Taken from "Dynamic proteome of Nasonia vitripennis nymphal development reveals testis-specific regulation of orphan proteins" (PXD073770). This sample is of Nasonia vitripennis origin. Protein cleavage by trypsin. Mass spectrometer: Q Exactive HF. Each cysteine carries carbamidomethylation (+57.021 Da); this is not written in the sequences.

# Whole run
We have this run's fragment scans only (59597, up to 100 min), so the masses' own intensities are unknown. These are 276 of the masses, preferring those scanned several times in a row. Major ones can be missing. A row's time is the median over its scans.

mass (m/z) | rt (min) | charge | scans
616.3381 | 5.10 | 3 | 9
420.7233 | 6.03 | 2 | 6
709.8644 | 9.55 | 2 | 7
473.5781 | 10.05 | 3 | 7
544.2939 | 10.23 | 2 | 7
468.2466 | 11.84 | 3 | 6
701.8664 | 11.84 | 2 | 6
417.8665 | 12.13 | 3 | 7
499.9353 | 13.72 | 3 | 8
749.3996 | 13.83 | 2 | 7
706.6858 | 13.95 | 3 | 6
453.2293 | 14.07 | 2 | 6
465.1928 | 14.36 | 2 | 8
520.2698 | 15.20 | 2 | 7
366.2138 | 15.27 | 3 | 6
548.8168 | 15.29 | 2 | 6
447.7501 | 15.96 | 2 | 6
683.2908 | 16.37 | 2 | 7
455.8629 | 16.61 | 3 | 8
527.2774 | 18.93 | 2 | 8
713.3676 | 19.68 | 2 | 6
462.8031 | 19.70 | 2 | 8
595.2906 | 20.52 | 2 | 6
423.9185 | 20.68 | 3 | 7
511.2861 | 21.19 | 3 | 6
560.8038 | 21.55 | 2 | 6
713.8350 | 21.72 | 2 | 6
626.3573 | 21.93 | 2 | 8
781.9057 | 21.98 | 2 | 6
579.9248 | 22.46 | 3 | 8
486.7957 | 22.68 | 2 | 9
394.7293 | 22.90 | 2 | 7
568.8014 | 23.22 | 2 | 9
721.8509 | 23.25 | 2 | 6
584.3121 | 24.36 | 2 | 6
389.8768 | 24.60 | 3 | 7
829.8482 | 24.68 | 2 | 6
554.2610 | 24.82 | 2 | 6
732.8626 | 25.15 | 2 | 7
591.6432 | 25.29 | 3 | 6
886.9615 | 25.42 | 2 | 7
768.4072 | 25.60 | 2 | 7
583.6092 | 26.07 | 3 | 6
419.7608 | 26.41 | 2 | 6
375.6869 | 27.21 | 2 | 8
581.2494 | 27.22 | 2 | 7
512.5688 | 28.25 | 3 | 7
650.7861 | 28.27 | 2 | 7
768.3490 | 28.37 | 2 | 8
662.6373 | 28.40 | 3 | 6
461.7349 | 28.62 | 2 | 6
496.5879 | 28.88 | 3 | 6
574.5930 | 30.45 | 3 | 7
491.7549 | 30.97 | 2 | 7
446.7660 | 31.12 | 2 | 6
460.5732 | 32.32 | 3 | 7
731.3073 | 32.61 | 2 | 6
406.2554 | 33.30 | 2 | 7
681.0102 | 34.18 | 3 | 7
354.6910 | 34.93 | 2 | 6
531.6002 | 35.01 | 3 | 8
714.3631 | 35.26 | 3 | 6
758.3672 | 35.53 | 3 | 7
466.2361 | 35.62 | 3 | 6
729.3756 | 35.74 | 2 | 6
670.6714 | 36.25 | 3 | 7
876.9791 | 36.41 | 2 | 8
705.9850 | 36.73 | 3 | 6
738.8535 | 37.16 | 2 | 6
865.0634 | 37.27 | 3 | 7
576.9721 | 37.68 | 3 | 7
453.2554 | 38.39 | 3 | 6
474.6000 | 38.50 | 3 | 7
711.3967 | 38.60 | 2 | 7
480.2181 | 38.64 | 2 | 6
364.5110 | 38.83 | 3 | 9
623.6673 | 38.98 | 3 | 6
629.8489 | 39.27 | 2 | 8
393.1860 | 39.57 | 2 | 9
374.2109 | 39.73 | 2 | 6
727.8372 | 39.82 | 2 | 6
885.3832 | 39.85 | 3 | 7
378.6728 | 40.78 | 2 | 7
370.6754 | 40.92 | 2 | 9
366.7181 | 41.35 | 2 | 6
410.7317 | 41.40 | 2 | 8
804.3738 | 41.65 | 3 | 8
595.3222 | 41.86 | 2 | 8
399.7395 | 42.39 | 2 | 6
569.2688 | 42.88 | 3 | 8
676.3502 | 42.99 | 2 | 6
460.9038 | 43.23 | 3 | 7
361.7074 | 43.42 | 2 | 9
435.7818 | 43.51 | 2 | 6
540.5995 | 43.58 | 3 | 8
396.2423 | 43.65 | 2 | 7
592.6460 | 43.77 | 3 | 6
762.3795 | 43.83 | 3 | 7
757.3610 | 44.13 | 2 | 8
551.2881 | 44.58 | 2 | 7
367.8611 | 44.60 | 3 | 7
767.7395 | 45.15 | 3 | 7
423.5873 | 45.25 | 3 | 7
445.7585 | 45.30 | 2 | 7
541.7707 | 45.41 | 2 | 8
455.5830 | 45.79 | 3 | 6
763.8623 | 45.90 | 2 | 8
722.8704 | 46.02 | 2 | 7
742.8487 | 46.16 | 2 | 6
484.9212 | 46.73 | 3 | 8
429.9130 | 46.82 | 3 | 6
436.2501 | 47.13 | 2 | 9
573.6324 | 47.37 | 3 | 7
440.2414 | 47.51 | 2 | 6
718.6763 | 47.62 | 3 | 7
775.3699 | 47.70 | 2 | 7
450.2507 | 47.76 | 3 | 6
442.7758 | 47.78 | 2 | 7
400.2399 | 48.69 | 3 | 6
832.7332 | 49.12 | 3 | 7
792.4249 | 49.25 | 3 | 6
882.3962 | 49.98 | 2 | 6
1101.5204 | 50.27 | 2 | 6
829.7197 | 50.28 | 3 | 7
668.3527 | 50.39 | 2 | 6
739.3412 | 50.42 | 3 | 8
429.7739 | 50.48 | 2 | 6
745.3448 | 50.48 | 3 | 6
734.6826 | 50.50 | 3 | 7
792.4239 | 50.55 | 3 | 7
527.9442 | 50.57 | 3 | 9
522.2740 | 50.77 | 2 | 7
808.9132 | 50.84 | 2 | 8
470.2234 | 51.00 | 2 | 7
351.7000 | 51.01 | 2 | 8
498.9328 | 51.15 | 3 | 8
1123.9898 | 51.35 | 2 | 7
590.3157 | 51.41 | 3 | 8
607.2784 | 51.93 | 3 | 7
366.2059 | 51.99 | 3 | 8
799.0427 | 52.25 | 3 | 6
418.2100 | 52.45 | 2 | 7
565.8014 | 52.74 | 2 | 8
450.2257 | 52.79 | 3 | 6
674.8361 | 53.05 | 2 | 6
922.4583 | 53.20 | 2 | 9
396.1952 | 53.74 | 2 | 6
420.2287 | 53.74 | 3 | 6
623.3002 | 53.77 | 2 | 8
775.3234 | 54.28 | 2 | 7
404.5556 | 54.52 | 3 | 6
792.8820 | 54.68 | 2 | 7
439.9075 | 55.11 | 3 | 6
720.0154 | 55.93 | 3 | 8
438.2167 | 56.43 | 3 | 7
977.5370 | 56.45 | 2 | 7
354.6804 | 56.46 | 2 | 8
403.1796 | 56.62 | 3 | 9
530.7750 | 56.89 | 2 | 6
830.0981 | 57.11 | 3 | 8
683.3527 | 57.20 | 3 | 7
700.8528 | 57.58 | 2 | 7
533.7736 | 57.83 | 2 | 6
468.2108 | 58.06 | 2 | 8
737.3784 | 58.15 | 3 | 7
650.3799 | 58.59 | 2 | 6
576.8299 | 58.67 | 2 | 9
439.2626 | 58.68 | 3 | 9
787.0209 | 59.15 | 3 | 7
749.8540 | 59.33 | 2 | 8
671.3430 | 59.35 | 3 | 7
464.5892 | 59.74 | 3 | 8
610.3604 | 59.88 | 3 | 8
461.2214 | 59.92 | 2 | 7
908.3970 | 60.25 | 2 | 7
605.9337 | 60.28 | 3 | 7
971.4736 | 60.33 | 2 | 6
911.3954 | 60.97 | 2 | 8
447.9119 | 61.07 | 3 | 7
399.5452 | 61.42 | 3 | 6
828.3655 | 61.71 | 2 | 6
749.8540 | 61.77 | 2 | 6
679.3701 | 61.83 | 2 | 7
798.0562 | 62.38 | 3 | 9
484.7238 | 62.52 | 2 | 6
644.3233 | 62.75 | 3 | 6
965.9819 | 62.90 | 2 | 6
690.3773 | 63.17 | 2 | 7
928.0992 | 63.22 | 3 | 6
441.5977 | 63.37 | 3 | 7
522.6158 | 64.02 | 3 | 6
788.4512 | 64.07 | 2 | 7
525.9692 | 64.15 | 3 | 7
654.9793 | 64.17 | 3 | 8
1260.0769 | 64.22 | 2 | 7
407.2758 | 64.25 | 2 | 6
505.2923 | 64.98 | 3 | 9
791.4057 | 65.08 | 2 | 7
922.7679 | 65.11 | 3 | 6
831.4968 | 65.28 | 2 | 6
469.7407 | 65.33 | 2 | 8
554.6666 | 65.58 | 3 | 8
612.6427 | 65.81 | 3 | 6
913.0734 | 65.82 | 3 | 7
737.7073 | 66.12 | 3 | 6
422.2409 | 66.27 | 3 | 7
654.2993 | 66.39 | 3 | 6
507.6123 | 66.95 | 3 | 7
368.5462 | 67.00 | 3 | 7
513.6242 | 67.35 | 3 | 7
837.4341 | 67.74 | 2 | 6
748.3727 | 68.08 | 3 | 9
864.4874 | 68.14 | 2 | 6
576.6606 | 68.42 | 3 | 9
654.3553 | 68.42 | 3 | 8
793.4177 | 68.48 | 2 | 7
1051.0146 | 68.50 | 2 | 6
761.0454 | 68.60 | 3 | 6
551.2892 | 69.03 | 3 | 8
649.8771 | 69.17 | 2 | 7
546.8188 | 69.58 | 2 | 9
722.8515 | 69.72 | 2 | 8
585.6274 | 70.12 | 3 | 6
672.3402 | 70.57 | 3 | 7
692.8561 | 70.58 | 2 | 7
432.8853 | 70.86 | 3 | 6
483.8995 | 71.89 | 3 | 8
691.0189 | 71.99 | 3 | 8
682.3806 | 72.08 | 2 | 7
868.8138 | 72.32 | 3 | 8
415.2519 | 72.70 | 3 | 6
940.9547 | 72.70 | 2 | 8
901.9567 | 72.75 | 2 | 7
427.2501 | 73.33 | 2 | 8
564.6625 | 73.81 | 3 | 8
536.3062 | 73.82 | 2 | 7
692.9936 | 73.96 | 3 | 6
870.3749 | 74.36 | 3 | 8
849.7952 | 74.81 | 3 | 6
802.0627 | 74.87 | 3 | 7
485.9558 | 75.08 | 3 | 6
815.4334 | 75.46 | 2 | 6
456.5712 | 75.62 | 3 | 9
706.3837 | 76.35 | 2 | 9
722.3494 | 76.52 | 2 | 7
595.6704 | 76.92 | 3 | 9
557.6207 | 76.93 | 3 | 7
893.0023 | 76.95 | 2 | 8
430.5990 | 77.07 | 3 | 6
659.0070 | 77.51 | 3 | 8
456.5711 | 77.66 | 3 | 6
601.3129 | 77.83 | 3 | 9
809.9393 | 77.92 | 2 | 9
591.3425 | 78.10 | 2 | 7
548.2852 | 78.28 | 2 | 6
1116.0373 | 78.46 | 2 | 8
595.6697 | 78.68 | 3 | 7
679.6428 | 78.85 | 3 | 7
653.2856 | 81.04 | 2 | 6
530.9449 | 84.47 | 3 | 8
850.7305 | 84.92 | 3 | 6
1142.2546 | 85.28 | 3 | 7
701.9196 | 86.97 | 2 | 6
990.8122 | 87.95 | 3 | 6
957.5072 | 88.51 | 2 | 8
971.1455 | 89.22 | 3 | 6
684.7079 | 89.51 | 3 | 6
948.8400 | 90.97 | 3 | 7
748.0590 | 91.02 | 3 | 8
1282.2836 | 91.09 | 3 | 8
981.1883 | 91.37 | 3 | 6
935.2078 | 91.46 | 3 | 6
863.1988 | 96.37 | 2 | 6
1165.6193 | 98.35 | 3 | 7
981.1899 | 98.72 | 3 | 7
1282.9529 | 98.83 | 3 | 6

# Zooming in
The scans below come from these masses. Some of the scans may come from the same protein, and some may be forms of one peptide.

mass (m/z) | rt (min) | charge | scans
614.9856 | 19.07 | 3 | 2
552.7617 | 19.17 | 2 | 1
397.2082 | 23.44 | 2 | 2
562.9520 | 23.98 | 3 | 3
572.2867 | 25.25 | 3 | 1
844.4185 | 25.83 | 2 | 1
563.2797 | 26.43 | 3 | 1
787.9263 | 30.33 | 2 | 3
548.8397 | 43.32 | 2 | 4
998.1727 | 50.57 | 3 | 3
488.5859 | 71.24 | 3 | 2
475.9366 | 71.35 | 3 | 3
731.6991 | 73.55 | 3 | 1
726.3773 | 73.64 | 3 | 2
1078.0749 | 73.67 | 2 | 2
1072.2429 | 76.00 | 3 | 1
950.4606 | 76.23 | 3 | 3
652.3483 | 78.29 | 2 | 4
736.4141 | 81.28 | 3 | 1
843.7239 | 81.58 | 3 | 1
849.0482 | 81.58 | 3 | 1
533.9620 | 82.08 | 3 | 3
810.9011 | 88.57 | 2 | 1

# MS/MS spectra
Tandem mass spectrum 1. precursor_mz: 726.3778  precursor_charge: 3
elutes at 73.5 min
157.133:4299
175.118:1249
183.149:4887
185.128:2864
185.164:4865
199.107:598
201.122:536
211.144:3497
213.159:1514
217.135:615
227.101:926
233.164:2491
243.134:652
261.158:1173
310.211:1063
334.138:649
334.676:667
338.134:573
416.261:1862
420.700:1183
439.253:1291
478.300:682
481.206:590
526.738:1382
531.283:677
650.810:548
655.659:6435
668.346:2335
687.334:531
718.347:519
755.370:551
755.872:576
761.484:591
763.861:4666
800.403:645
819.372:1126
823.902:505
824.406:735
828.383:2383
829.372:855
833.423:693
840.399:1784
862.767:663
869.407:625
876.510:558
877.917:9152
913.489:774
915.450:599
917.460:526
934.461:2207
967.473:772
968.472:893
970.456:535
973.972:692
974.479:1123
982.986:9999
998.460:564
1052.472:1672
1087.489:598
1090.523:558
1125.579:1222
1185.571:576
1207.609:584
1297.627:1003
Peaks accounted for:
175.12  y1
183.15  internal PI-CO
185.16  a2
199.11  internal EP-CO
211.14  internal PI
213.16  b2
227.10  internal EP
310.21  b3
334.68  y5++
416.26  y3
420.70  y7++
439.25  internal PIVE
481.21  internal DHDL
526.74  y9++
531.28  y4
655.66  y17+++
668.35  y5
687.33  internal PIVEPE[+21.9819]
763.86  y13++
819.37  y14-H2O++
828.38  y14++
840.40  y7
869.41  y15-NH3++
877.92  y15++
934.46  y16++
973.97  y17-H2O++
974.48  y17-NH3++
982.99  y17++
1052.47  y9
First choice: IVPIVEPEILPDGDHDLQR + a sodium ion in place of a proton (+21.982 Da) (site open) - 90%
Protein: Fructose-bisphosphate aldolase (100118253, A0A7M7Q3V4)

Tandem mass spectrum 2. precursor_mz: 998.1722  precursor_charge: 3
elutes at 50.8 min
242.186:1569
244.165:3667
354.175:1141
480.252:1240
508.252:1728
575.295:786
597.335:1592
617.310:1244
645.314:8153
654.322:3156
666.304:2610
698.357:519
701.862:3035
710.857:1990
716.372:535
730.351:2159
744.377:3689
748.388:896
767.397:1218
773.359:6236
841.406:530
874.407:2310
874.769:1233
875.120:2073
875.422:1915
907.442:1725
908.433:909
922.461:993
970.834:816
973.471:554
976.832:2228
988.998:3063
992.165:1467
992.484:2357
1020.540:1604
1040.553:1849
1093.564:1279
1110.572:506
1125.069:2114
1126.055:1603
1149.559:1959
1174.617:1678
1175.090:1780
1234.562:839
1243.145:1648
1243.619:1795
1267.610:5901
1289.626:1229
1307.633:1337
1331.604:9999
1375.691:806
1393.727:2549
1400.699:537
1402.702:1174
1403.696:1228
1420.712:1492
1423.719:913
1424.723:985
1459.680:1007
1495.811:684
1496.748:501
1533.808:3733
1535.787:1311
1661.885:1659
Peaks accounted for:
242.19  internal LK
244.17  y2
480.25  a5
508.25  b5
575.30  b10++
617.31  a6
645.31  b6
654.32  b12++
666.30  y12++
698.36  y13-CH4SO++
701.86  b13-H2O++
710.86  b13++
730.35  y13++
744.38  b7
767.40  b14++
773.36  y7
874.41  y8
907.44  b8
922.46  y17++
973.47  y9
976.83  prec-CH4SO+++
992.17  prec-H2O+++
992.48  prec-NH3+++
1020.54  b9
1110.57  b20++
1125.07  y20++
1149.56  b10
1174.62  y21++
1234.56  y11
1243.15  y22++
1267.61  y12-CH4SO
1289.63  b12-H2O
1307.63  b12
1331.60  y12
1402.70  b13-H2O
1403.70  b13-H2O isotope
1420.71  b13
1423.72  b26++
1459.68  y13
1496.75  prec++
1533.81  b14
1661.89  b15
First choice: ALADHHVYLEGTLLKPNM[+15.9949]VTPGQSCPK - 99%
Protein: Fructose-bisphosphate aldolase (100118253, A0A7M7Q3V4)

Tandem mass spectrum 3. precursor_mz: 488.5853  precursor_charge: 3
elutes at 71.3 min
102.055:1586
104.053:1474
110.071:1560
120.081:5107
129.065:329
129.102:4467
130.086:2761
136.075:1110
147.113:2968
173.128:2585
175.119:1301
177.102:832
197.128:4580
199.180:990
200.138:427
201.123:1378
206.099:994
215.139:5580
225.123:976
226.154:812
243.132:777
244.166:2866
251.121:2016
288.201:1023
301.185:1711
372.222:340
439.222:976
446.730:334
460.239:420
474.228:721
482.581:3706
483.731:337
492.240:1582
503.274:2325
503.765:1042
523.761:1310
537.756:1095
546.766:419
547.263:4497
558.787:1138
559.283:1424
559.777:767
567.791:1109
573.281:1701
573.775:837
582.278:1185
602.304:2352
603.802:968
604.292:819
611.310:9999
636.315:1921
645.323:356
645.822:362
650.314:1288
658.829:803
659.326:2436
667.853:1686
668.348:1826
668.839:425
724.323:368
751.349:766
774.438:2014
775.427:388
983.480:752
Peaks accounted for: none made
First choice: unassigned

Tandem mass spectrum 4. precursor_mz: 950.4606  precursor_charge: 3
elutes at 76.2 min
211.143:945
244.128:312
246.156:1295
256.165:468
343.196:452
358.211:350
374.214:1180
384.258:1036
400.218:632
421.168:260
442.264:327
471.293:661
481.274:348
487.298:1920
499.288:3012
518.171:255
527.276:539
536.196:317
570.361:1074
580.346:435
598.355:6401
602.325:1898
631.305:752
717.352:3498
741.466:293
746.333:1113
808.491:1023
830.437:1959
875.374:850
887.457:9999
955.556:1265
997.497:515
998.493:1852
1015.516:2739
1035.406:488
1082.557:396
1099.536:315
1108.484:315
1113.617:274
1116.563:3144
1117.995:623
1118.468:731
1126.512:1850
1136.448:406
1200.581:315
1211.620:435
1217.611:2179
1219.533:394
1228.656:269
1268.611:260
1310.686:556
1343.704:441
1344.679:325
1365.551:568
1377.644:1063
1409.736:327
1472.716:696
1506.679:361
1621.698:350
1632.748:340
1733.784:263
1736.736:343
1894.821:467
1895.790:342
Peaks accounted for:
211.14  internal PL
244.13  internal DK
246.16  y2
256.17  internal GVV
343.20  b3
358.21  internal PLF
374.21  y3
384.26  internal KGVV
400.22  b4
421.17  internal FGTD
471.29  a5
481.27  b5-H2O
487.30  y4
499.29  b5
570.36  a6
580.35  b6-H2O
598.36  b6
602.33  y5
631.31  internal PLFGTD
717.35  y6
808.49  b8
830.44  y7
887.46  y8
955.56  b9
997.50  y9-H2O
998.49  y9-NH3
1015.52  y9
1099.54  y10-NH3
1116.56  y10
1118.00  y20-NH3++
1126.51  y20++
1200.58  y11-NH3
1211.62  b12-NH3
1217.61  y11
1228.66  b12
1377.64  y12
1472.72  b14
1506.68  y13
1621.70  y14
1632.75  b15
1736.74  y15
1894.82  y17
First choice: VDKGVVPLFGTDDECTTQGLDDLQAR - 99%
Protein: Fructose-bisphosphate aldolase (100118253, A0A7M7Q3V4)

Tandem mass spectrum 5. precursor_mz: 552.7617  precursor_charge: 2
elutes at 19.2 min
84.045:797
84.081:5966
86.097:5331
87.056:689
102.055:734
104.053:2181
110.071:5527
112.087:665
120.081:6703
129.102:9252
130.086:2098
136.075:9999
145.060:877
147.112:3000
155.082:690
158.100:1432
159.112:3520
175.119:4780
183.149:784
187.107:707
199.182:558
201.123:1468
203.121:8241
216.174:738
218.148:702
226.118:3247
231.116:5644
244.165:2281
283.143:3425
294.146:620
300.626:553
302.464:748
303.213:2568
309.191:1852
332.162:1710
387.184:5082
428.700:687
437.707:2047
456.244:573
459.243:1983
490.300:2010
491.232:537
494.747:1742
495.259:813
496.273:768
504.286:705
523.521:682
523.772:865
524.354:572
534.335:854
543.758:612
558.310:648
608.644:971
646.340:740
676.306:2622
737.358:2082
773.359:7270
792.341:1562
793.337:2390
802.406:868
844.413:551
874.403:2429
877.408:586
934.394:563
Compared with scan 2, the neutral mass is about 1887.99 Da lighter. Shared peaks include that scan's y2, y7 and y8.
Peaks accounted for:
84.05  imm. Q-NH3
84.08  imm. K-NH3
104.05  imm. M
129.10  y1-H2O
130.09  y1-NH3
147.11  y1
203.12  a2
231.12  b2
244.17  y2
332.16  b3
387.18  y7++
428.70  y8-H2O++
437.71  y8++
491.23  y4
543.76  prec-H2O++
676.31  y6
773.36  y7
874.40  y8
First choice: MVTPGQSCPK - 99%
Protein: Fructose-bisphosphate aldolase (100118253, A0A7M7Q3V4)

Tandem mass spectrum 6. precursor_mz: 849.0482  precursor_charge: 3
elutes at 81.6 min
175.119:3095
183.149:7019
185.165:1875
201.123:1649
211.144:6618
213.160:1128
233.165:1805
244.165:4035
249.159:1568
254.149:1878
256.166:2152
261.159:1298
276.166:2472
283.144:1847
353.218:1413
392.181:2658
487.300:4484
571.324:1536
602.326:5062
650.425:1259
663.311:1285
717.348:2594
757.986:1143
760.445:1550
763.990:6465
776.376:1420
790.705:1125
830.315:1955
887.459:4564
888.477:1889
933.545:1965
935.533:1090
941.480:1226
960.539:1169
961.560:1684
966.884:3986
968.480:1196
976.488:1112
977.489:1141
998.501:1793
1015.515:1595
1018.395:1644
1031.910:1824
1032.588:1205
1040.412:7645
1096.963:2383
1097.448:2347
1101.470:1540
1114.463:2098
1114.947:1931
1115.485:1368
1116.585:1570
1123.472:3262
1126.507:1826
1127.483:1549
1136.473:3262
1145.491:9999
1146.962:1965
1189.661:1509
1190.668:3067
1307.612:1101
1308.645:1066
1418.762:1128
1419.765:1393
Against scan 4, this peptide measures about 304.24 Da lighter. The peaks in common include scan 4's y4, y5, y6, y8 and y9.
Peaks accounted for:
175.12  y1
256.17  b3
353.22  b4
487.30  y4
602.33  y5
717.35  y6
763.99  y20+++
887.46  y8
966.88  y17++
998.50  y9-NH3
1015.52  y9
1031.91  y18-NH3++
1040.41  y18++
1096.96  y19++
1136.47  y20-H2O++
1145.49  y20++
First choice: GVVPLFGTDDECTTQGLDDLQAR with a potassium ion in place of a proton (+37.956 Da) (unlocalised) - 90%
Protein: Fructose-bisphosphate aldolase (100118253, A0A7M7Q3V4)

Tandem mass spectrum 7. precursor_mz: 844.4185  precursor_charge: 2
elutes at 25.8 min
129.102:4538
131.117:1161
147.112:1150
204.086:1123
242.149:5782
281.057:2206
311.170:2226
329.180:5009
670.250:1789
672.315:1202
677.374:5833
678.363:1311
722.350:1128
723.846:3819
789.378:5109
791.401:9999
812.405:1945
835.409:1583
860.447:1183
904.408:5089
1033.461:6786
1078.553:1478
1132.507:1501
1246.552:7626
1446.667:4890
Peaks accounted for:
129.10  y1-H2O
147.11  y1
242.15  b2
311.17  b3-H2O
329.18  b3
723.85  y12++
789.38  y6
835.41  prec-H2O++
904.41  y7
1033.46  y8
1132.51  y9
1246.55  y10
1446.67  y12
First choice: LQSINVEN[+0.9840]NEENRK - 98%
Protein: Fructose-bisphosphate aldolase (100118253, A0A7M7Q3V4)

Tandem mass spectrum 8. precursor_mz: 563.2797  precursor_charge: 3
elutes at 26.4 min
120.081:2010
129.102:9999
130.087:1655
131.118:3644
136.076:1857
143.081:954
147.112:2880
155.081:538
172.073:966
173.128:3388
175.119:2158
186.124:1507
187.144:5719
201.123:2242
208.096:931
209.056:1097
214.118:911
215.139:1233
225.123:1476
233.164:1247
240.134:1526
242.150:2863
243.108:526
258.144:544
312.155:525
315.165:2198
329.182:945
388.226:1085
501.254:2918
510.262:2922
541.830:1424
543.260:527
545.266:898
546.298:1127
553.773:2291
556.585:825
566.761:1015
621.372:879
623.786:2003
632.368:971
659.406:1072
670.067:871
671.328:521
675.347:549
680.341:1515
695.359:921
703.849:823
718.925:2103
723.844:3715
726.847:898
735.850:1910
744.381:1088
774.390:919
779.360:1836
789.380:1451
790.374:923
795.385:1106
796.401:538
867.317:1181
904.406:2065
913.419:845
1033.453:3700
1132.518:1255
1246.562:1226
Same neutral mass as scan 7, at another charge. The peaks in common include that scan's b3, y1, y6, y7, y8, y9, y10 and y12++.
Peaks accounted for:
129.10  y1-H2O
130.09  y1-NH3
147.11  y1
225.12  b2-NH3
242.15  b2
312.16  b3-NH3
315.17  internal SIN
329.18  b3
546.30  y4
566.76  y9++
623.79  y10++
671.33  y11-H2O++
675.35  y5
723.84  y12++
779.36  y13-NH3++
789.38  y6
904.41  y7
1033.45  y8
1132.52  y9
1246.56  y10
First choice: LQSINVEN[+0.9840]NEENRK - 75%; LQSINVENN[+0.9840]EENRK - 25%
Protein: Fructose-bisphosphate aldolase (100118253, A0A7M7Q3V4)

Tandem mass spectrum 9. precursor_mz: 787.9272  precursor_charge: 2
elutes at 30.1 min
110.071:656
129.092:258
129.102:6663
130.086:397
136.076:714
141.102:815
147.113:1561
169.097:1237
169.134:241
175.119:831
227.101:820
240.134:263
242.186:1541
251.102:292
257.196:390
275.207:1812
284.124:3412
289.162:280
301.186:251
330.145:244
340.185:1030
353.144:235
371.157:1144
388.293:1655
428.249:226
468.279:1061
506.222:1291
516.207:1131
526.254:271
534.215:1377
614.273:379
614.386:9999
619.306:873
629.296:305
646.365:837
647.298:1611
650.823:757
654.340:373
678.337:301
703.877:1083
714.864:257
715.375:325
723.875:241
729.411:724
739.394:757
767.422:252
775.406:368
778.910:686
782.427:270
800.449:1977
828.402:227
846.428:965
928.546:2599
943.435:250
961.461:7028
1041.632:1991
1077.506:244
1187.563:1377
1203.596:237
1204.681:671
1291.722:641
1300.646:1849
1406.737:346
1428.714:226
Peaks accounted for:
129.10  y1-H2O
130.09  y1-NH3
136.08  imm. Y
141.10  a2
147.11  y1
169.10  b2
227.10  internal PE
242.19  internal LK
251.10  internal SY
257.20  y2-H2O
275.21  y2
284.12  b3
340.19  internal PEL
353.14  b4-H2O
371.16  b4
388.29  y3
428.25  internal LKAD
468.28  internal PELK
506.22  a5
516.21  b5-H2O
534.22  b5
614.39  y5
619.31  a6
629.30  b6-H2O
646.37  y11++
647.30  b6
650.82  b12++
703.88  y12++
714.86  b13++
729.41  y6
739.39  y13++
775.41  b7
778.91  prec-H2O++
782.43  y7-H2O
800.45  y7
846.43  b8
928.55  y8
943.44  b9-H2O
961.46  b9
1041.63  y9
1187.56  b11
1204.68  y10
1291.72  y11
1300.65  b12
1406.74  y12
1428.71  b13
First choice: PADSYLKADPELKK - 99%
Protein: Fructose-bisphosphate aldolase (100118253, A0A7M7Q3V4)

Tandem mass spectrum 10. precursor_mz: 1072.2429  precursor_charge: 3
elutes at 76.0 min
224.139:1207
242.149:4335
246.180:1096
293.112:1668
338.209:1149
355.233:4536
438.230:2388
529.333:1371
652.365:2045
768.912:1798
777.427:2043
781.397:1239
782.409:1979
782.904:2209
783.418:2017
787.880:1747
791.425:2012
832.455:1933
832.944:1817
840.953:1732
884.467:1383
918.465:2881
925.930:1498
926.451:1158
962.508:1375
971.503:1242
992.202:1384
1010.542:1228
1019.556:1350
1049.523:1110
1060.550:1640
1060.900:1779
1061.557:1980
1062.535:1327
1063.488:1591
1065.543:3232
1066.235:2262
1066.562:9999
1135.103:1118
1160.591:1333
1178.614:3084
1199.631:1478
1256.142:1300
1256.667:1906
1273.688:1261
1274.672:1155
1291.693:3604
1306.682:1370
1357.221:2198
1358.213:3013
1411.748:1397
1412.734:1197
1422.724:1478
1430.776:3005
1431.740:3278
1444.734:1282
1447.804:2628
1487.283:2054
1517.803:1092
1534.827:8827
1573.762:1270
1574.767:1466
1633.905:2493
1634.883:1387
Peaks accounted for:
224.14  b2-H2O
242.15  b2
338.21  b3-NH3
355.23  b3
438.23  y3
652.37  y5
781.40  y6
782.41  b14-H2O++
782.90  b14-NH3++
791.43  b14++
832.46  b15-NH3++
840.95  b15++
884.47  b16++
918.47  y7
962.51  b18++
971.50  y17++
1010.54  b19-NH3++
1019.56  y18-NH3++
1061.56  b9
1065.54  y8
1066.24  prec-H2O+++
1066.56  prec-NH3+++
1135.10  y20++
1160.59  y9-H2O
1178.61  y9
1256.67  b11-NH3
1273.69  y10-H2O
1274.67  y10-NH3
1291.69  y10
1306.68  y23++
1357.22  y24++
1430.78  y25++
1447.80  y12
1487.28  y26++
1517.80  y13-NH3
1534.83  y13
1633.91  y14
First choice: QLLFTTNKDVIGNHVSGVILFHETLYQK - 99%
Protein: Fructose-bisphosphate aldolase (100118253, A0A7M7Q3V4)

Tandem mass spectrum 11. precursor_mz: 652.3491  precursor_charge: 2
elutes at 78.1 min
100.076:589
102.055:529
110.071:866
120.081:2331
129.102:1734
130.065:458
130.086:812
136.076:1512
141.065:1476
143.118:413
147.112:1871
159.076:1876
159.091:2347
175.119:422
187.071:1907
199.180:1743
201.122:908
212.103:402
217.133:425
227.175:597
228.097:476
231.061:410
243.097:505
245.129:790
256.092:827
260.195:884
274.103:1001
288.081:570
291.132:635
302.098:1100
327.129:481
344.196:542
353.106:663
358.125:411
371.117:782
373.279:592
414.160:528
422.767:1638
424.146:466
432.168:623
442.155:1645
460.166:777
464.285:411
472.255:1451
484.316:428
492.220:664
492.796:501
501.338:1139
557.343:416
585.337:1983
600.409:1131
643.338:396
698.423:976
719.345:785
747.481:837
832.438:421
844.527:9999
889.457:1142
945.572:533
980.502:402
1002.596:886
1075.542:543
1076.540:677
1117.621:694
Peaks accounted for:
120.08  imm. F
129.10  y1-H2O
130.09  y1-NH3
147.11  y1
159.08  a2
187.07  b2
199.18  internal LL-CO
217.13  internal PF-CO
227.18  internal LL
231.06  internal DD
245.13  internal PF
260.20  y2
274.10  a3
288.08  internal DDG
302.10  b3
344.20  internal PFV
373.28  y3
422.77  y7++
432.17  a5
442.16  b5-H2O
460.17  b5
464.29  y8-H2O++
472.26  internal PFVQ
484.32  y4-NH3
492.80  y9-H2O++
501.34  y4
585.34  internal PFVQL
600.41  y5
643.34  prec-H2O++
698.42  internal PFVQLL
747.48  y6
844.53  y7
945.57  y8
1002.60  y9
1117.62  y10
First choice: ADDGTPFVQLLK - 99%
Protein: Fructose-bisphosphate aldolase (100118253, A0A7M7Q3V4)

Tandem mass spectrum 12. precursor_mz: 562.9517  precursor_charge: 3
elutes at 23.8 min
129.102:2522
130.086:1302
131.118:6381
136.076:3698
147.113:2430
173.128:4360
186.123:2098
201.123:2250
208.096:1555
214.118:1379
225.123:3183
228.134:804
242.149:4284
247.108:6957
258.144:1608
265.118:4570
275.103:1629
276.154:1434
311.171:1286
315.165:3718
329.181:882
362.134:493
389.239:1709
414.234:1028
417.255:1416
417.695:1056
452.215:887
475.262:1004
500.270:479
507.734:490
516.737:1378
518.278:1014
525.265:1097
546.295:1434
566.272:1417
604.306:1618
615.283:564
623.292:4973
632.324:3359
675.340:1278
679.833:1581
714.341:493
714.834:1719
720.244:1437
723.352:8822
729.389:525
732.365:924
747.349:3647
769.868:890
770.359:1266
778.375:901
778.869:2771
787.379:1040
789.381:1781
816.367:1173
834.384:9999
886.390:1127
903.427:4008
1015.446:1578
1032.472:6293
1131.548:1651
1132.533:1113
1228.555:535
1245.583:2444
Against scan 7, this peptide measures about 0.99 Da lighter. Shared peaks include that scan's b2, b3, y1 and y6. Moved by the same mass, divided by the ion's charge: scan 7's y7 to 903.43, y8 to 1032.47, y10 to 1245.58, y12++ to 723.35.
Peaks accounted for:
129.10  y1-H2O
130.09  y1-NH3
147.11  y1
173.13  internal SI-CO
186.12  internal NV-CO
201.12  internal SI
214.12  internal NV
225.12  b2-NH3
228.13  internal IN
242.15  b2
311.17  b3-H2O
315.17  internal SIN
329.18  b3
414.23  internal SINV
417.26  y3
452.22  y7++
507.73  y8-H2O++
516.74  y8++
546.30  y4
566.27  y9++
623.29  y10++
675.34  y5
679.83  y11++
714.34  y12-H2O++
714.83  y12-NH3++
723.35  y12++
778.38  y13-H2O++
778.87  y13-NH3++
787.38  y13++
789.38  y6
886.39  y7-NH3
903.43  y7
1015.45  y8-NH3
1032.47  y8
1131.55  y9
1228.56  y10-NH3
1245.58  y10
First choice: LQSINVENNEENRK - 99%
Protein: Fructose-bisphosphate aldolase (100118253, A0A7M7Q3V4)
Probable second peptide in the scan: EYSDNELEK [z=2] - y2 276.15, y3 389.24, y4 518.28, y5 632.32, y6 747.35, y7 834.38

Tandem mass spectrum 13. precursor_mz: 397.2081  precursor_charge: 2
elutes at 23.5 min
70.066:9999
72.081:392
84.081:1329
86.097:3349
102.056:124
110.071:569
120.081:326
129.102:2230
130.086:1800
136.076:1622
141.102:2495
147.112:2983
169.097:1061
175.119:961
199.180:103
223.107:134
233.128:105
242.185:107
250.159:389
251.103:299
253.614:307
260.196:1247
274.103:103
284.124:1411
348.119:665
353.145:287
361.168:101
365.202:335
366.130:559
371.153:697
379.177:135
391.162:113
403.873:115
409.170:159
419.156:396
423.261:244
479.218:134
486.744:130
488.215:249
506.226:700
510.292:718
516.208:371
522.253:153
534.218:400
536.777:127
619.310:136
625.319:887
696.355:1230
Relative to scan 9, this peptide measures about 781.44 Da lighter. Shared peaks include that scan's b2, b3, b4, b5 and y1. Moved by the same mass: that scan's y9 to 260.20 (y2 here), y11 to 510.29 (y4 here).
Peaks accounted for:
70.07  imm. P
84.08  imm. K-NH3
86.10  imm. L/I
129.10  y1-H2O
130.09  y1-NH3
136.08  imm. Y
141.10  a2
147.11  y1
169.10  b2
223.11  internal SY-CO
242.19  y2-H2O
251.10  internal SY
260.20  y2
274.10  internal ADS
284.12  b3
348.12  internal DSY-H2O
353.15  b4-H2O
366.13  internal DSY
371.15  b4
423.26  y3
506.23  a5
510.29  y4
516.21  b5-H2O
534.22  b5
625.32  y5
696.36  y6
First choice: PADSYLK - 99%
Protein: Fructose-bisphosphate aldolase (100118253, A0A7M7Q3V4)

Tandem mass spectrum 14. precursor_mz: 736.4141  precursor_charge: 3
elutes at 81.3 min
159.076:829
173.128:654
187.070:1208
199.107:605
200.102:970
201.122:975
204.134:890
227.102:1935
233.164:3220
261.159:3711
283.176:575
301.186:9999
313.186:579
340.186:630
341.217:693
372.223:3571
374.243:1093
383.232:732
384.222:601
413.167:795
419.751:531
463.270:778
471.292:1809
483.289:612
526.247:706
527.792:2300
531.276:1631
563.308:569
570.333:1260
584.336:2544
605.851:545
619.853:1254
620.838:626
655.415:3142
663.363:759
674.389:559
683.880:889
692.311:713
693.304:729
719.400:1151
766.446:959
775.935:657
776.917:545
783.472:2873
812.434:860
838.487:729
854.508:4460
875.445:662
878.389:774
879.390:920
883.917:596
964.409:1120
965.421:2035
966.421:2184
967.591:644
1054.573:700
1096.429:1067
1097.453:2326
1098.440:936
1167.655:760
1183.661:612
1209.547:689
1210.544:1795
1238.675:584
Peaks accounted for:
159.08  a2
187.07  b2
204.13  y2
283.18  y3-H2O
301.19  y3
313.19  internal IAQ
340.19  internal PEL
372.22  y4
384.22  internal IAQA
413.17  b4
471.29  y5
526.25  b5
655.42  y7
674.39  y19+++
766.45  y8-NH3
776.92  b14++
783.47  y8
812.43  b15++
854.51  y9
967.59  y10
1183.66  y12
First choice: ADPELKKELSEIAQAIVAPGK - 99%
Protein: Fructose-bisphosphate aldolase (100118253, A0A7M7Q3V4)

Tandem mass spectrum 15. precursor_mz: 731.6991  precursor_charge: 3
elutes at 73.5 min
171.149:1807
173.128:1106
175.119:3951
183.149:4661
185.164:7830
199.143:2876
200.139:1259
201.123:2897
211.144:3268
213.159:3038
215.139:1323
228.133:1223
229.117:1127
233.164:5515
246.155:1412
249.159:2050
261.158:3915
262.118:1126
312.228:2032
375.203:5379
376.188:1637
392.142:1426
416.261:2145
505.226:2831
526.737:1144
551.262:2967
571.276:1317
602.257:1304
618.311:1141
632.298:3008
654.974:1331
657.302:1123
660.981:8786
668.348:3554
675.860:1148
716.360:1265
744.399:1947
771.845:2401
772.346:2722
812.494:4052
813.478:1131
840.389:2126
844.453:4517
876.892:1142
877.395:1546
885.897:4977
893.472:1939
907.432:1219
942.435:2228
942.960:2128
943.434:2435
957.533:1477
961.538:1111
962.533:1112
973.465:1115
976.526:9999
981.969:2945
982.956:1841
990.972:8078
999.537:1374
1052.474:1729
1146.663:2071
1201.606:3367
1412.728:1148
Relative to scan 1, this peptide measures about 15.96 Da heavier. Recurring here: that scan's b2, y1, y3, y5, y7, y9 and y9++. Moved by the same mass, divided by the ion's charge: that scan's y13++ to 771.85, y15++ to 885.90, y16++ to 942.44, y17++ to 990.97, y17+++ to 660.98.
Peaks accounted for:
175.12  y1
185.16  a2
213.16  b2
416.26  y3
526.74  y9++
660.98  y17+++
668.35  y5
771.85  y13++
772.35  y13++ isotope
840.39  y7
876.89  y15-H2O++
877.40  y15-NH3++
885.90  y15++
942.44  y16++
981.97  y17-H2O++
990.97  y17++
1052.47  y9
First choice: IVPIVEPEILPDGDHDLQR with a calcium ion in place of two protons (+37.947 Da) (unlocalised) - 90%
Protein: Fructose-bisphosphate aldolase (100118253, A0A7M7Q3V4)

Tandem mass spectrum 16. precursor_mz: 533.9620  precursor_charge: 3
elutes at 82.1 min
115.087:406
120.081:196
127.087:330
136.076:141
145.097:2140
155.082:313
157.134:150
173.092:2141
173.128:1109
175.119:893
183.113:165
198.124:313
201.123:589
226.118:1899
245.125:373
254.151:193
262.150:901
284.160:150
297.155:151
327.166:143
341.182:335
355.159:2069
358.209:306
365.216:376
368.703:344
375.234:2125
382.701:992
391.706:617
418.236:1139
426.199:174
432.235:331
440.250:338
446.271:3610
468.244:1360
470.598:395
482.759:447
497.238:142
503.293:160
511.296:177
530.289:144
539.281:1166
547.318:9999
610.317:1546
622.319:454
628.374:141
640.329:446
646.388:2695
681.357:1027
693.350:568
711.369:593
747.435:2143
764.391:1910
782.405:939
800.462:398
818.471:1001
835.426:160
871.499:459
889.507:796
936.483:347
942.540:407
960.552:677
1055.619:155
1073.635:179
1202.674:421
Peaks accounted for:
145.10  a2
155.08  b2-H2O
173.09  b2
173.13  internal TV-CO
175.12  y1
183.11  internal TV-H2O
198.12  internal PQ-CO
201.12  internal TV
226.12  internal PQ
245.13  y2-NH3
262.15  y2
327.17  internal TPQ
355.16  internal PQE
358.21  y3-NH3
365.22  y7-H2O++
375.23  y3
446.27  y4
468.24  internal PQEI
530.29  y5-NH3
539.28  internal PQEIA
547.32  y5
610.32  internal PQEIAA
622.32  b6-H2O
628.37  y6-H2O
640.33  b6
646.39  y6
693.35  b7-H2O
711.37  b7
747.44  y7
764.39  b8-H2O
782.41  b8
800.46  y8-H2O
818.47  y8
835.43  b9-H2O
871.50  y9-H2O
889.51  y9
936.48  b10-H2O
942.54  y10-H2O
960.55  y10
1055.62  y11-H2O
1073.64  y11
1202.67  y12
First choice: ATPQEIAAATVTALSR - 99%
Protein: Fructose-bisphosphate aldolase (100118253, A0A7M7Q3V4)

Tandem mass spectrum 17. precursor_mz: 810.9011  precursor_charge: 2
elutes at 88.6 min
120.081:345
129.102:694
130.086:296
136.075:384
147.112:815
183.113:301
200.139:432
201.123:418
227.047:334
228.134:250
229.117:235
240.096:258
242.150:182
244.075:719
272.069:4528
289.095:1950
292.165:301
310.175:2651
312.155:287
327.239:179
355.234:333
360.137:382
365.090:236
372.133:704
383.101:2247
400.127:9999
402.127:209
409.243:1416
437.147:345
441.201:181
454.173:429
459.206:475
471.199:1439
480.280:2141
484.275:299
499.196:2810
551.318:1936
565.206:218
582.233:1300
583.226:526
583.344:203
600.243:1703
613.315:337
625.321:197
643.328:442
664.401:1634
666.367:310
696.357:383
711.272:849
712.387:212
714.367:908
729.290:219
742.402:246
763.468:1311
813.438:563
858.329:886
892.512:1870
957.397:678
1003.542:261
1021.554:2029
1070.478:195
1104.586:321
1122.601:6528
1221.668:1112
Peaks accounted for:
129.10  y1-H2O
130.09  y1-NH3
136.08  imm. Y
147.11  y1
183.11  internal VT-H2O
201.12  internal VT
229.12  internal EV
240.10  internal QQ[-17.0265]
242.15  internal AAV
272.07  b2-NH3
289.10  b2
292.17  y2-H2O
310.18  y2
312.16  internal Q[-17.0265]VT
355.23  internal VLAA
360.14  internal TEE
372.13  a3
383.10  b3-NH3
400.13  b3
409.24  y3
459.21  internal VTEE
471.20  a4
480.28  y4
499.20  b4
551.32  y5
582.23  b5-H2O
600.24  b5
664.40  y6
711.27  b6-H2O
729.29  b6
763.47  y7
858.33  b7
892.51  y8
957.40  b8
1003.54  y9-H2O
1021.55  y9
1070.48  b9
1104.59  y10-H2O
1122.60  y10
1221.67  y11
First choice: CQQ[-17.0265]VTEEVLAAVYK - 65%; CQ[-17.0265]QVTEEVLAAVYK - 5%; another sequence or form - 30%
Protein: Fructose-bisphosphate aldolase (100118253, A0A7M7Q3V4), if the peptide is right

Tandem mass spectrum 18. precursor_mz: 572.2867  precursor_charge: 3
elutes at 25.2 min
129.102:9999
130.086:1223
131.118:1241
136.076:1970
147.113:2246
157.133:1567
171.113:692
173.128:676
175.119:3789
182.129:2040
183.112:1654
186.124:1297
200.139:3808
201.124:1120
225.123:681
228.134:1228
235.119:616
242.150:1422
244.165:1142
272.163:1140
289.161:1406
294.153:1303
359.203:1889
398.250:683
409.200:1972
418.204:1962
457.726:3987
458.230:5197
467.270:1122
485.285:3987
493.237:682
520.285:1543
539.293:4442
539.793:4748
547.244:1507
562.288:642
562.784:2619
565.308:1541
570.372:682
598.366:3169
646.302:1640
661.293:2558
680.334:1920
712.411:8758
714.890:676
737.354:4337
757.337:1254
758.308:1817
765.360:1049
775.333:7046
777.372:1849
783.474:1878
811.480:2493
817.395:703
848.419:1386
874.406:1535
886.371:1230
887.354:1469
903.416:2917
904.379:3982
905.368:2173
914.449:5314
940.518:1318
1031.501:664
Peaks accounted for:
175.12  y1
289.16  y2
398.25  b3
418.20  y3
467.27  b4-H2O
485.29  b4
547.24  y4
570.37  a5
598.37  b5
661.29  y5
712.41  b6
758.31  y6-NH3
775.33  y6
811.48  b7
886.37  y7-H2O
887.35  y7-NH3
904.38  y7
940.52  b8
First choice: RLQSINVENNEENR - 99%
Protein: Fructose-bisphosphate aldolase (100118253, A0A7M7Q3V4)

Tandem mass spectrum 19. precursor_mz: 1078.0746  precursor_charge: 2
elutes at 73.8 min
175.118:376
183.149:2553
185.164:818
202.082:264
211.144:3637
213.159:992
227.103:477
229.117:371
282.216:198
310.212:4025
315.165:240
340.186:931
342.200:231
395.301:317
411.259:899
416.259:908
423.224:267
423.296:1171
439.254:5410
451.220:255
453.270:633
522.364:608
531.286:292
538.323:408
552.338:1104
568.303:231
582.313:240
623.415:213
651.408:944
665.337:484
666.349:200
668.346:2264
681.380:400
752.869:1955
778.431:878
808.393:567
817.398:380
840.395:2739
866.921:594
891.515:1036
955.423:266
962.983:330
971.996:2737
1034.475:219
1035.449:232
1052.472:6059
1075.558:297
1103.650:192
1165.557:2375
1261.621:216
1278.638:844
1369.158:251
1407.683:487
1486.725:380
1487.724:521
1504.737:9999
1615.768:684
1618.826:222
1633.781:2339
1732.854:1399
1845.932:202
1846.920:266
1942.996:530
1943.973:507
Relative to scan 1, this peptide measures about 21.98 Da lighter. The peaks in common include that scan's b2, b3, y1, y3, y4, y5, y7 and y9. Shifted by that mass, divided by the ion's charge: that scan's y13++ to 752.87, y14++ to 817.40, y15++ to 866.92, y17++ to 972.00.
Peaks accounted for:
175.12  y1
183.15  internal PI-CO
185.16  a2
211.14  internal PI
213.16  b2
227.10  internal EP
229.12  internal VE
282.22  a3
310.21  b3
340.19  internal PEI
342.20  internal IVE
395.30  a4
416.26  y3
423.30  b4
439.25  internal PIVE
453.27  internal PEIL
522.36  b5
531.29  y4
623.42  a6
651.41  b6
668.35  y5
752.87  y13++
808.39  y14-H2O++
817.40  y14++
840.40  y7
866.92  y15++
955.42  y8
962.98  y17-H2O++
972.00  y17++
1035.45  y9-NH3
1052.47  y9
1165.56  y10
1261.62  y11-NH3
1278.64  y11
1407.68  y12
1486.73  y13-H2O
1487.72  y13-H2O isotope
1504.74  y13
1615.77  y14-H2O
1633.78  y14
1732.85  y15
1845.93  y16
1846.92  y16 isotope
1943.00  y17
First choice: IVPIVEPEILPDGDHDLQR - 99%
Protein: Fructose-bisphosphate aldolase (100118253, A0A7M7Q3V4)

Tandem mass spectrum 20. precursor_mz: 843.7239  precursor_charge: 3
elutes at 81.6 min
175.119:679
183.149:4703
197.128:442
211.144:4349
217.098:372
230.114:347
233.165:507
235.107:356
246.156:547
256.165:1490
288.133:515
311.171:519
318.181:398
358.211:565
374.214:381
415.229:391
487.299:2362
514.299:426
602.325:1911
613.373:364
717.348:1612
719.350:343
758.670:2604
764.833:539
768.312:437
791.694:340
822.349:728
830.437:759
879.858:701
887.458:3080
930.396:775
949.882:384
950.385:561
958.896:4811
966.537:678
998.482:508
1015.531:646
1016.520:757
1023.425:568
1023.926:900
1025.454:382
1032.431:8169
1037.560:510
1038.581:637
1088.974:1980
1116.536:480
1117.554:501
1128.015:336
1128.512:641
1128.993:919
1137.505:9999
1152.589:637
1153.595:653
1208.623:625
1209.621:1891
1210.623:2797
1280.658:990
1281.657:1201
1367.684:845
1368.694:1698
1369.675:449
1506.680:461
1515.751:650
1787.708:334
Against scan 6, the neutral mass is about 15.97 Da lighter. Shared peaks include scan 6's b3, y1, y4, y5, y6 and y8. Moved by the same mass, divided by the ion's charge: scan 6's y17++ to 958.90, y18++ to 1032.43, y19++ to 1088.97, y20++ to 1137.51, y20+++ to 758.67.
Peaks accounted for:
175.12  y1
183.15  internal PL-CO
197.13  internal VP
211.14  internal PL
230.11  internal TQ
246.16  y2
256.17  b3
318.18  internal LFG
358.21  internal PLF
374.21  y3
487.30  y4
602.33  y5
613.37  b6
717.35  y6
758.67  y20+++
764.83  y13++
791.69  y21+++
822.35  y14++
830.44  y7
879.86  y15++
887.46  y8
930.40  y16++
949.88  y17-H2O++
950.39  y17-NH3++
958.90  y17++
998.48  y9-NH3
1023.43  y18-H2O++
1023.93  y18-NH3++
1032.43  y18++
1088.97  y19++
1128.99  y20-NH3++
1137.51  y20++
First choice: GVVPLFGTDDECTTQGLDDLQAR plus a sodium ion in place of a proton (+21.982 Da), site not determined - 90%
Protein: Fructose-bisphosphate aldolase (100118253, A0A7M7Q3V4)

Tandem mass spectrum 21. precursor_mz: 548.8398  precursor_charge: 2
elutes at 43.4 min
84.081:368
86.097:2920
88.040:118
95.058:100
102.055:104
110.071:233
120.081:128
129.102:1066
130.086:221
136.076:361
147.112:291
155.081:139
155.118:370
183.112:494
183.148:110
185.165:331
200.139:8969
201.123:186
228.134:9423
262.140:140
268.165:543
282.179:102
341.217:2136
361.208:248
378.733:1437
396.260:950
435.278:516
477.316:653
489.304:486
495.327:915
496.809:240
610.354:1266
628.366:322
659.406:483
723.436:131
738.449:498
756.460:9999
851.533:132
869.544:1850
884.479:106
Peaks accounted for:
84.08  imm. K-NH3
86.10  imm. L/I
88.04  imm. D
129.10  y1-H2O
130.09  y1-NH3
147.11  y1
155.08  internal PG
200.14  a2
228.13  b2
262.14  y2
268.17  internal IPG
341.22  b3
361.21  y3
378.73  y7++
396.26  internal PGIK
435.28  y8++
489.30  y4
495.33  internal PGIKV
610.35  internal PGIKVD
659.41  y6
738.45  y7-H2O
756.46  y7
851.53  y8-H2O
869.54  y8
First choice: NIIPGIKVDK - 99%
Protein: Fructose-bisphosphate aldolase (100118253, A0A7M7Q3V4)

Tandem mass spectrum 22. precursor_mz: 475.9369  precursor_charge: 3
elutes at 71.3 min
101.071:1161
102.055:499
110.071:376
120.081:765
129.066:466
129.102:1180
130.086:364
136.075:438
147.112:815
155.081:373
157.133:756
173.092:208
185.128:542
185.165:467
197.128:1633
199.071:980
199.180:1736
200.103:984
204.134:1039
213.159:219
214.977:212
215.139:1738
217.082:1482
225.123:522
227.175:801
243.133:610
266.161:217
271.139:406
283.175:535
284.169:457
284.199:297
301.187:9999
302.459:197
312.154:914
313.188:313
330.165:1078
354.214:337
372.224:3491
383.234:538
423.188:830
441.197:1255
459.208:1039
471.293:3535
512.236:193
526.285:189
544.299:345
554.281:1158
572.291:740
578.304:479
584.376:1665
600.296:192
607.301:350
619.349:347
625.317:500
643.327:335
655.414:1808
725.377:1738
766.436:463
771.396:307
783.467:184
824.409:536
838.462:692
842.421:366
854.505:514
Against scan 14, this peptide measures about 781.43 Da lighter. Recurring here: scan 14's y2, y3, y4, y5, y7, y8 and y9.
Peaks accounted for:
101.07  imm. Q
102.06  a1
129.10  y1-H2O
130.09  y1-NH3
147.11  y1
155.08  internal PG
157.13  internal IA-CO
185.13  internal IA
185.17  internal IV-CO
199.07  internal SE-H2O
200.10  internal AQ
204.13  y2
213.16  internal IV
215.14  a2
217.08  internal SE
225.12  b2-H2O
243.13  b2
271.14  internal AQA
283.18  y3-H2O
301.19  y3
312.15  b3-H2O
313.19  internal IAQ
330.17  b3
354.21  y4-H2O
372.22  y4
441.20  b4-H2O
459.21  b4
471.29  y5
544.30  a5
554.28  b5-H2O
572.29  b5
584.38  y6
625.32  b6-H2O
643.33  b6
655.41  y7
766.44  y8-NH3
771.40  b7
783.47  y8
824.41  b8-H2O
842.42  b8
854.51  y9
First choice: ELSEIAQAIVAPGK - 99%
Protein: Fructose-bisphosphate aldolase (100118253, A0A7M7Q3V4)

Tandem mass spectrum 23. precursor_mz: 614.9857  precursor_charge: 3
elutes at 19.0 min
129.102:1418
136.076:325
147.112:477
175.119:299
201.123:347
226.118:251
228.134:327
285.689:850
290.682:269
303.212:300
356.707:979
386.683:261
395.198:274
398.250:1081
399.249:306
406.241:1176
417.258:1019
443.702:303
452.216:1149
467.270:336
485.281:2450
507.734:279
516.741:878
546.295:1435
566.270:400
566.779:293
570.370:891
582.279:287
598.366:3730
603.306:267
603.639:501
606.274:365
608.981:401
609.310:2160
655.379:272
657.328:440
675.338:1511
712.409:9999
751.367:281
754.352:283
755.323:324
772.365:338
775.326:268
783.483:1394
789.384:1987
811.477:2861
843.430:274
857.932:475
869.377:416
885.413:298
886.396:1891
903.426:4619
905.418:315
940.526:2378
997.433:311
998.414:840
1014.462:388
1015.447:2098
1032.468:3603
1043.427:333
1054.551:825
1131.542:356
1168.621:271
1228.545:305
Compared with scan 18, the neutral mass is about 128.10 Da heavier. Recurring here: that scan's b3, b4, b5, b6, b7 and b8. Moved by the same mass: that scan's y1 to 303.21 (y2 here), y2 to 417.26 (y3 here), y3 to 546.30 (y4 here), y4 to 675.34 (y5 here), y5 to 789.38 (y6 here).
Peaks accounted for:
129.10  y1-H2O
147.11  y1
201.12  internal SI
228.13  internal IN
290.68  b5-H2O++
303.21  y2
356.71  b6++
386.68  y6-NH3++
395.20  y6++
398.25  b3
399.25  y3-H2O
406.24  b7++
417.26  y3
443.70  y7-NH3++
452.22  y7++
467.27  b4-H2O
485.28  b4
507.73  y8-H2O++
516.74  y8++
546.30  y4
566.27  y9++
570.37  a5
598.37  b5
608.98  prec-H2O+++
609.31  prec-NH3+++
657.33  y5-H2O
675.34  y5
712.41  b6
772.37  y6-NH3
783.48  a7
789.38  y6
811.48  b7
885.41  y7-H2O
886.40  y7-NH3
903.43  y7
940.53  b8
1014.46  y8-H2O
1015.45  y8-NH3
1032.47  y8
1054.55  b9
1131.54  y9
1168.62  b10
1228.55  y10-NH3
First choice: RLQSINVENNEENRK - 99%
Protein: Fructose-bisphosphate aldolase (100118253, A0A7M7Q3V4)

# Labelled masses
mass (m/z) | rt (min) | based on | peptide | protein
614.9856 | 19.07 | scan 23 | RLQSINVENNEENRK | Fructose-bisphosphate aldolase (A0A7M7Q3V4)
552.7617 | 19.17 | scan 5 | MVTPGQSCPK | Fructose-bisphosphate aldolase (A0A7M7Q3V4)
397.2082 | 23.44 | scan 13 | PADSYLK | Fructose-bisphosphate aldolase (A0A7M7Q3V4)
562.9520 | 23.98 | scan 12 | LQSINVENNEENRK | Fructose-bisphosphate aldolase (A0A7M7Q3V4)
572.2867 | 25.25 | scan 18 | RLQSINVENNEENR | Fructose-bisphosphate aldolase (A0A7M7Q3V4)
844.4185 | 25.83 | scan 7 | LQSINVEN[+0.9840]NEENRK | Fructose-bisphosphate aldolase (A0A7M7Q3V4)
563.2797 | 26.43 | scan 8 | LQSINVEN[+0.9840]NEENRK (site uncertain) | Fructose-bisphosphate aldolase (A0A7M7Q3V4)
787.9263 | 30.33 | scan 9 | PADSYLKADPELKK | Fructose-bisphosphate aldolase (A0A7M7Q3V4)
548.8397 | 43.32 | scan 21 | NIIPGIKVDK | Fructose-bisphosphate aldolase (A0A7M7Q3V4)
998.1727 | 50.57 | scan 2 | ALADHHVYLEGTLLKPNM[+15.9949]VTPGQSCPK | Fructose-bisphosphate aldolase (A0A7M7Q3V4)
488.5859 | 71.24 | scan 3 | no label | -
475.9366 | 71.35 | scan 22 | ELSEIAQAIVAPGK | Fructose-bisphosphate aldolase (A0A7M7Q3V4)
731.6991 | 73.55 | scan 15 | IVPIVEPEILPDGDHDLQR plus a calcium ion in place of two protons (+37.947 Da), site not determined | Fructose-bisphosphate aldolase (A0A7M7Q3V4)
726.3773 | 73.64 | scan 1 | IVPIVEPEILPDGDHDLQR + a sodium ion in place of a proton (+21.982 Da) (site open) | Fructose-bisphosphate aldolase (A0A7M7Q3V4)
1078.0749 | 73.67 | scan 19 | IVPIVEPEILPDGDHDLQR | Fructose-bisphosphate aldolase (A0A7M7Q3V4)
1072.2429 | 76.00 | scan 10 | QLLFTTNKDVIGNHVSGVILFHETLYQK | Fructose-bisphosphate aldolase (A0A7M7Q3V4)
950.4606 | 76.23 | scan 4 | VDKGVVPLFGTDDECTTQGLDDLQAR | Fructose-bisphosphate aldolase (A0A7M7Q3V4)
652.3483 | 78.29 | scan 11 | ADDGTPFVQLLK | Fructose-bisphosphate aldolase (A0A7M7Q3V4)
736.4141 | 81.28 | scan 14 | ADPELKKELSEIAQAIVAPGK | Fructose-bisphosphate aldolase (A0A7M7Q3V4)
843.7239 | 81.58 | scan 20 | GVVPLFGTDDECTTQGLDDLQAR with a sodium ion in place of a proton (+21.982 Da); the site is not settled | Fructose-bisphosphate aldolase (A0A7M7Q3V4)
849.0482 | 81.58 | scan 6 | GVVPLFGTDDECTTQGLDDLQAR with a potassium ion in place of a proton (+37.956 Da); the site is not settled | Fructose-bisphosphate aldolase (A0A7M7Q3V4)
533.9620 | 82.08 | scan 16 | ATPQEIAAATVTALSR | Fructose-bisphosphate aldolase (A0A7M7Q3V4)
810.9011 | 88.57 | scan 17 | CQQ[-17.0265]VTEEVLAAVYK (uncertain) | Fructose-bisphosphate aldolase (A0A7M7Q3V4), if the peptide is right

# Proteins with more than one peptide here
- Scans 1, 2, 4, 5, 6, 7, 8, 9, 10, 11, 12, 13, 14, 15, 16, 18, 19, 20, 21, 22 and 23: 16 peptides of Fructose-bisphosphate aldolase (100118253, A0A7M7Q3V4). These scans cover residues 2-29, 44-58, 62-101, 104-136, 185-203, 218-244 and 246-261 of its 366 residues. Scan 17 may belong here too.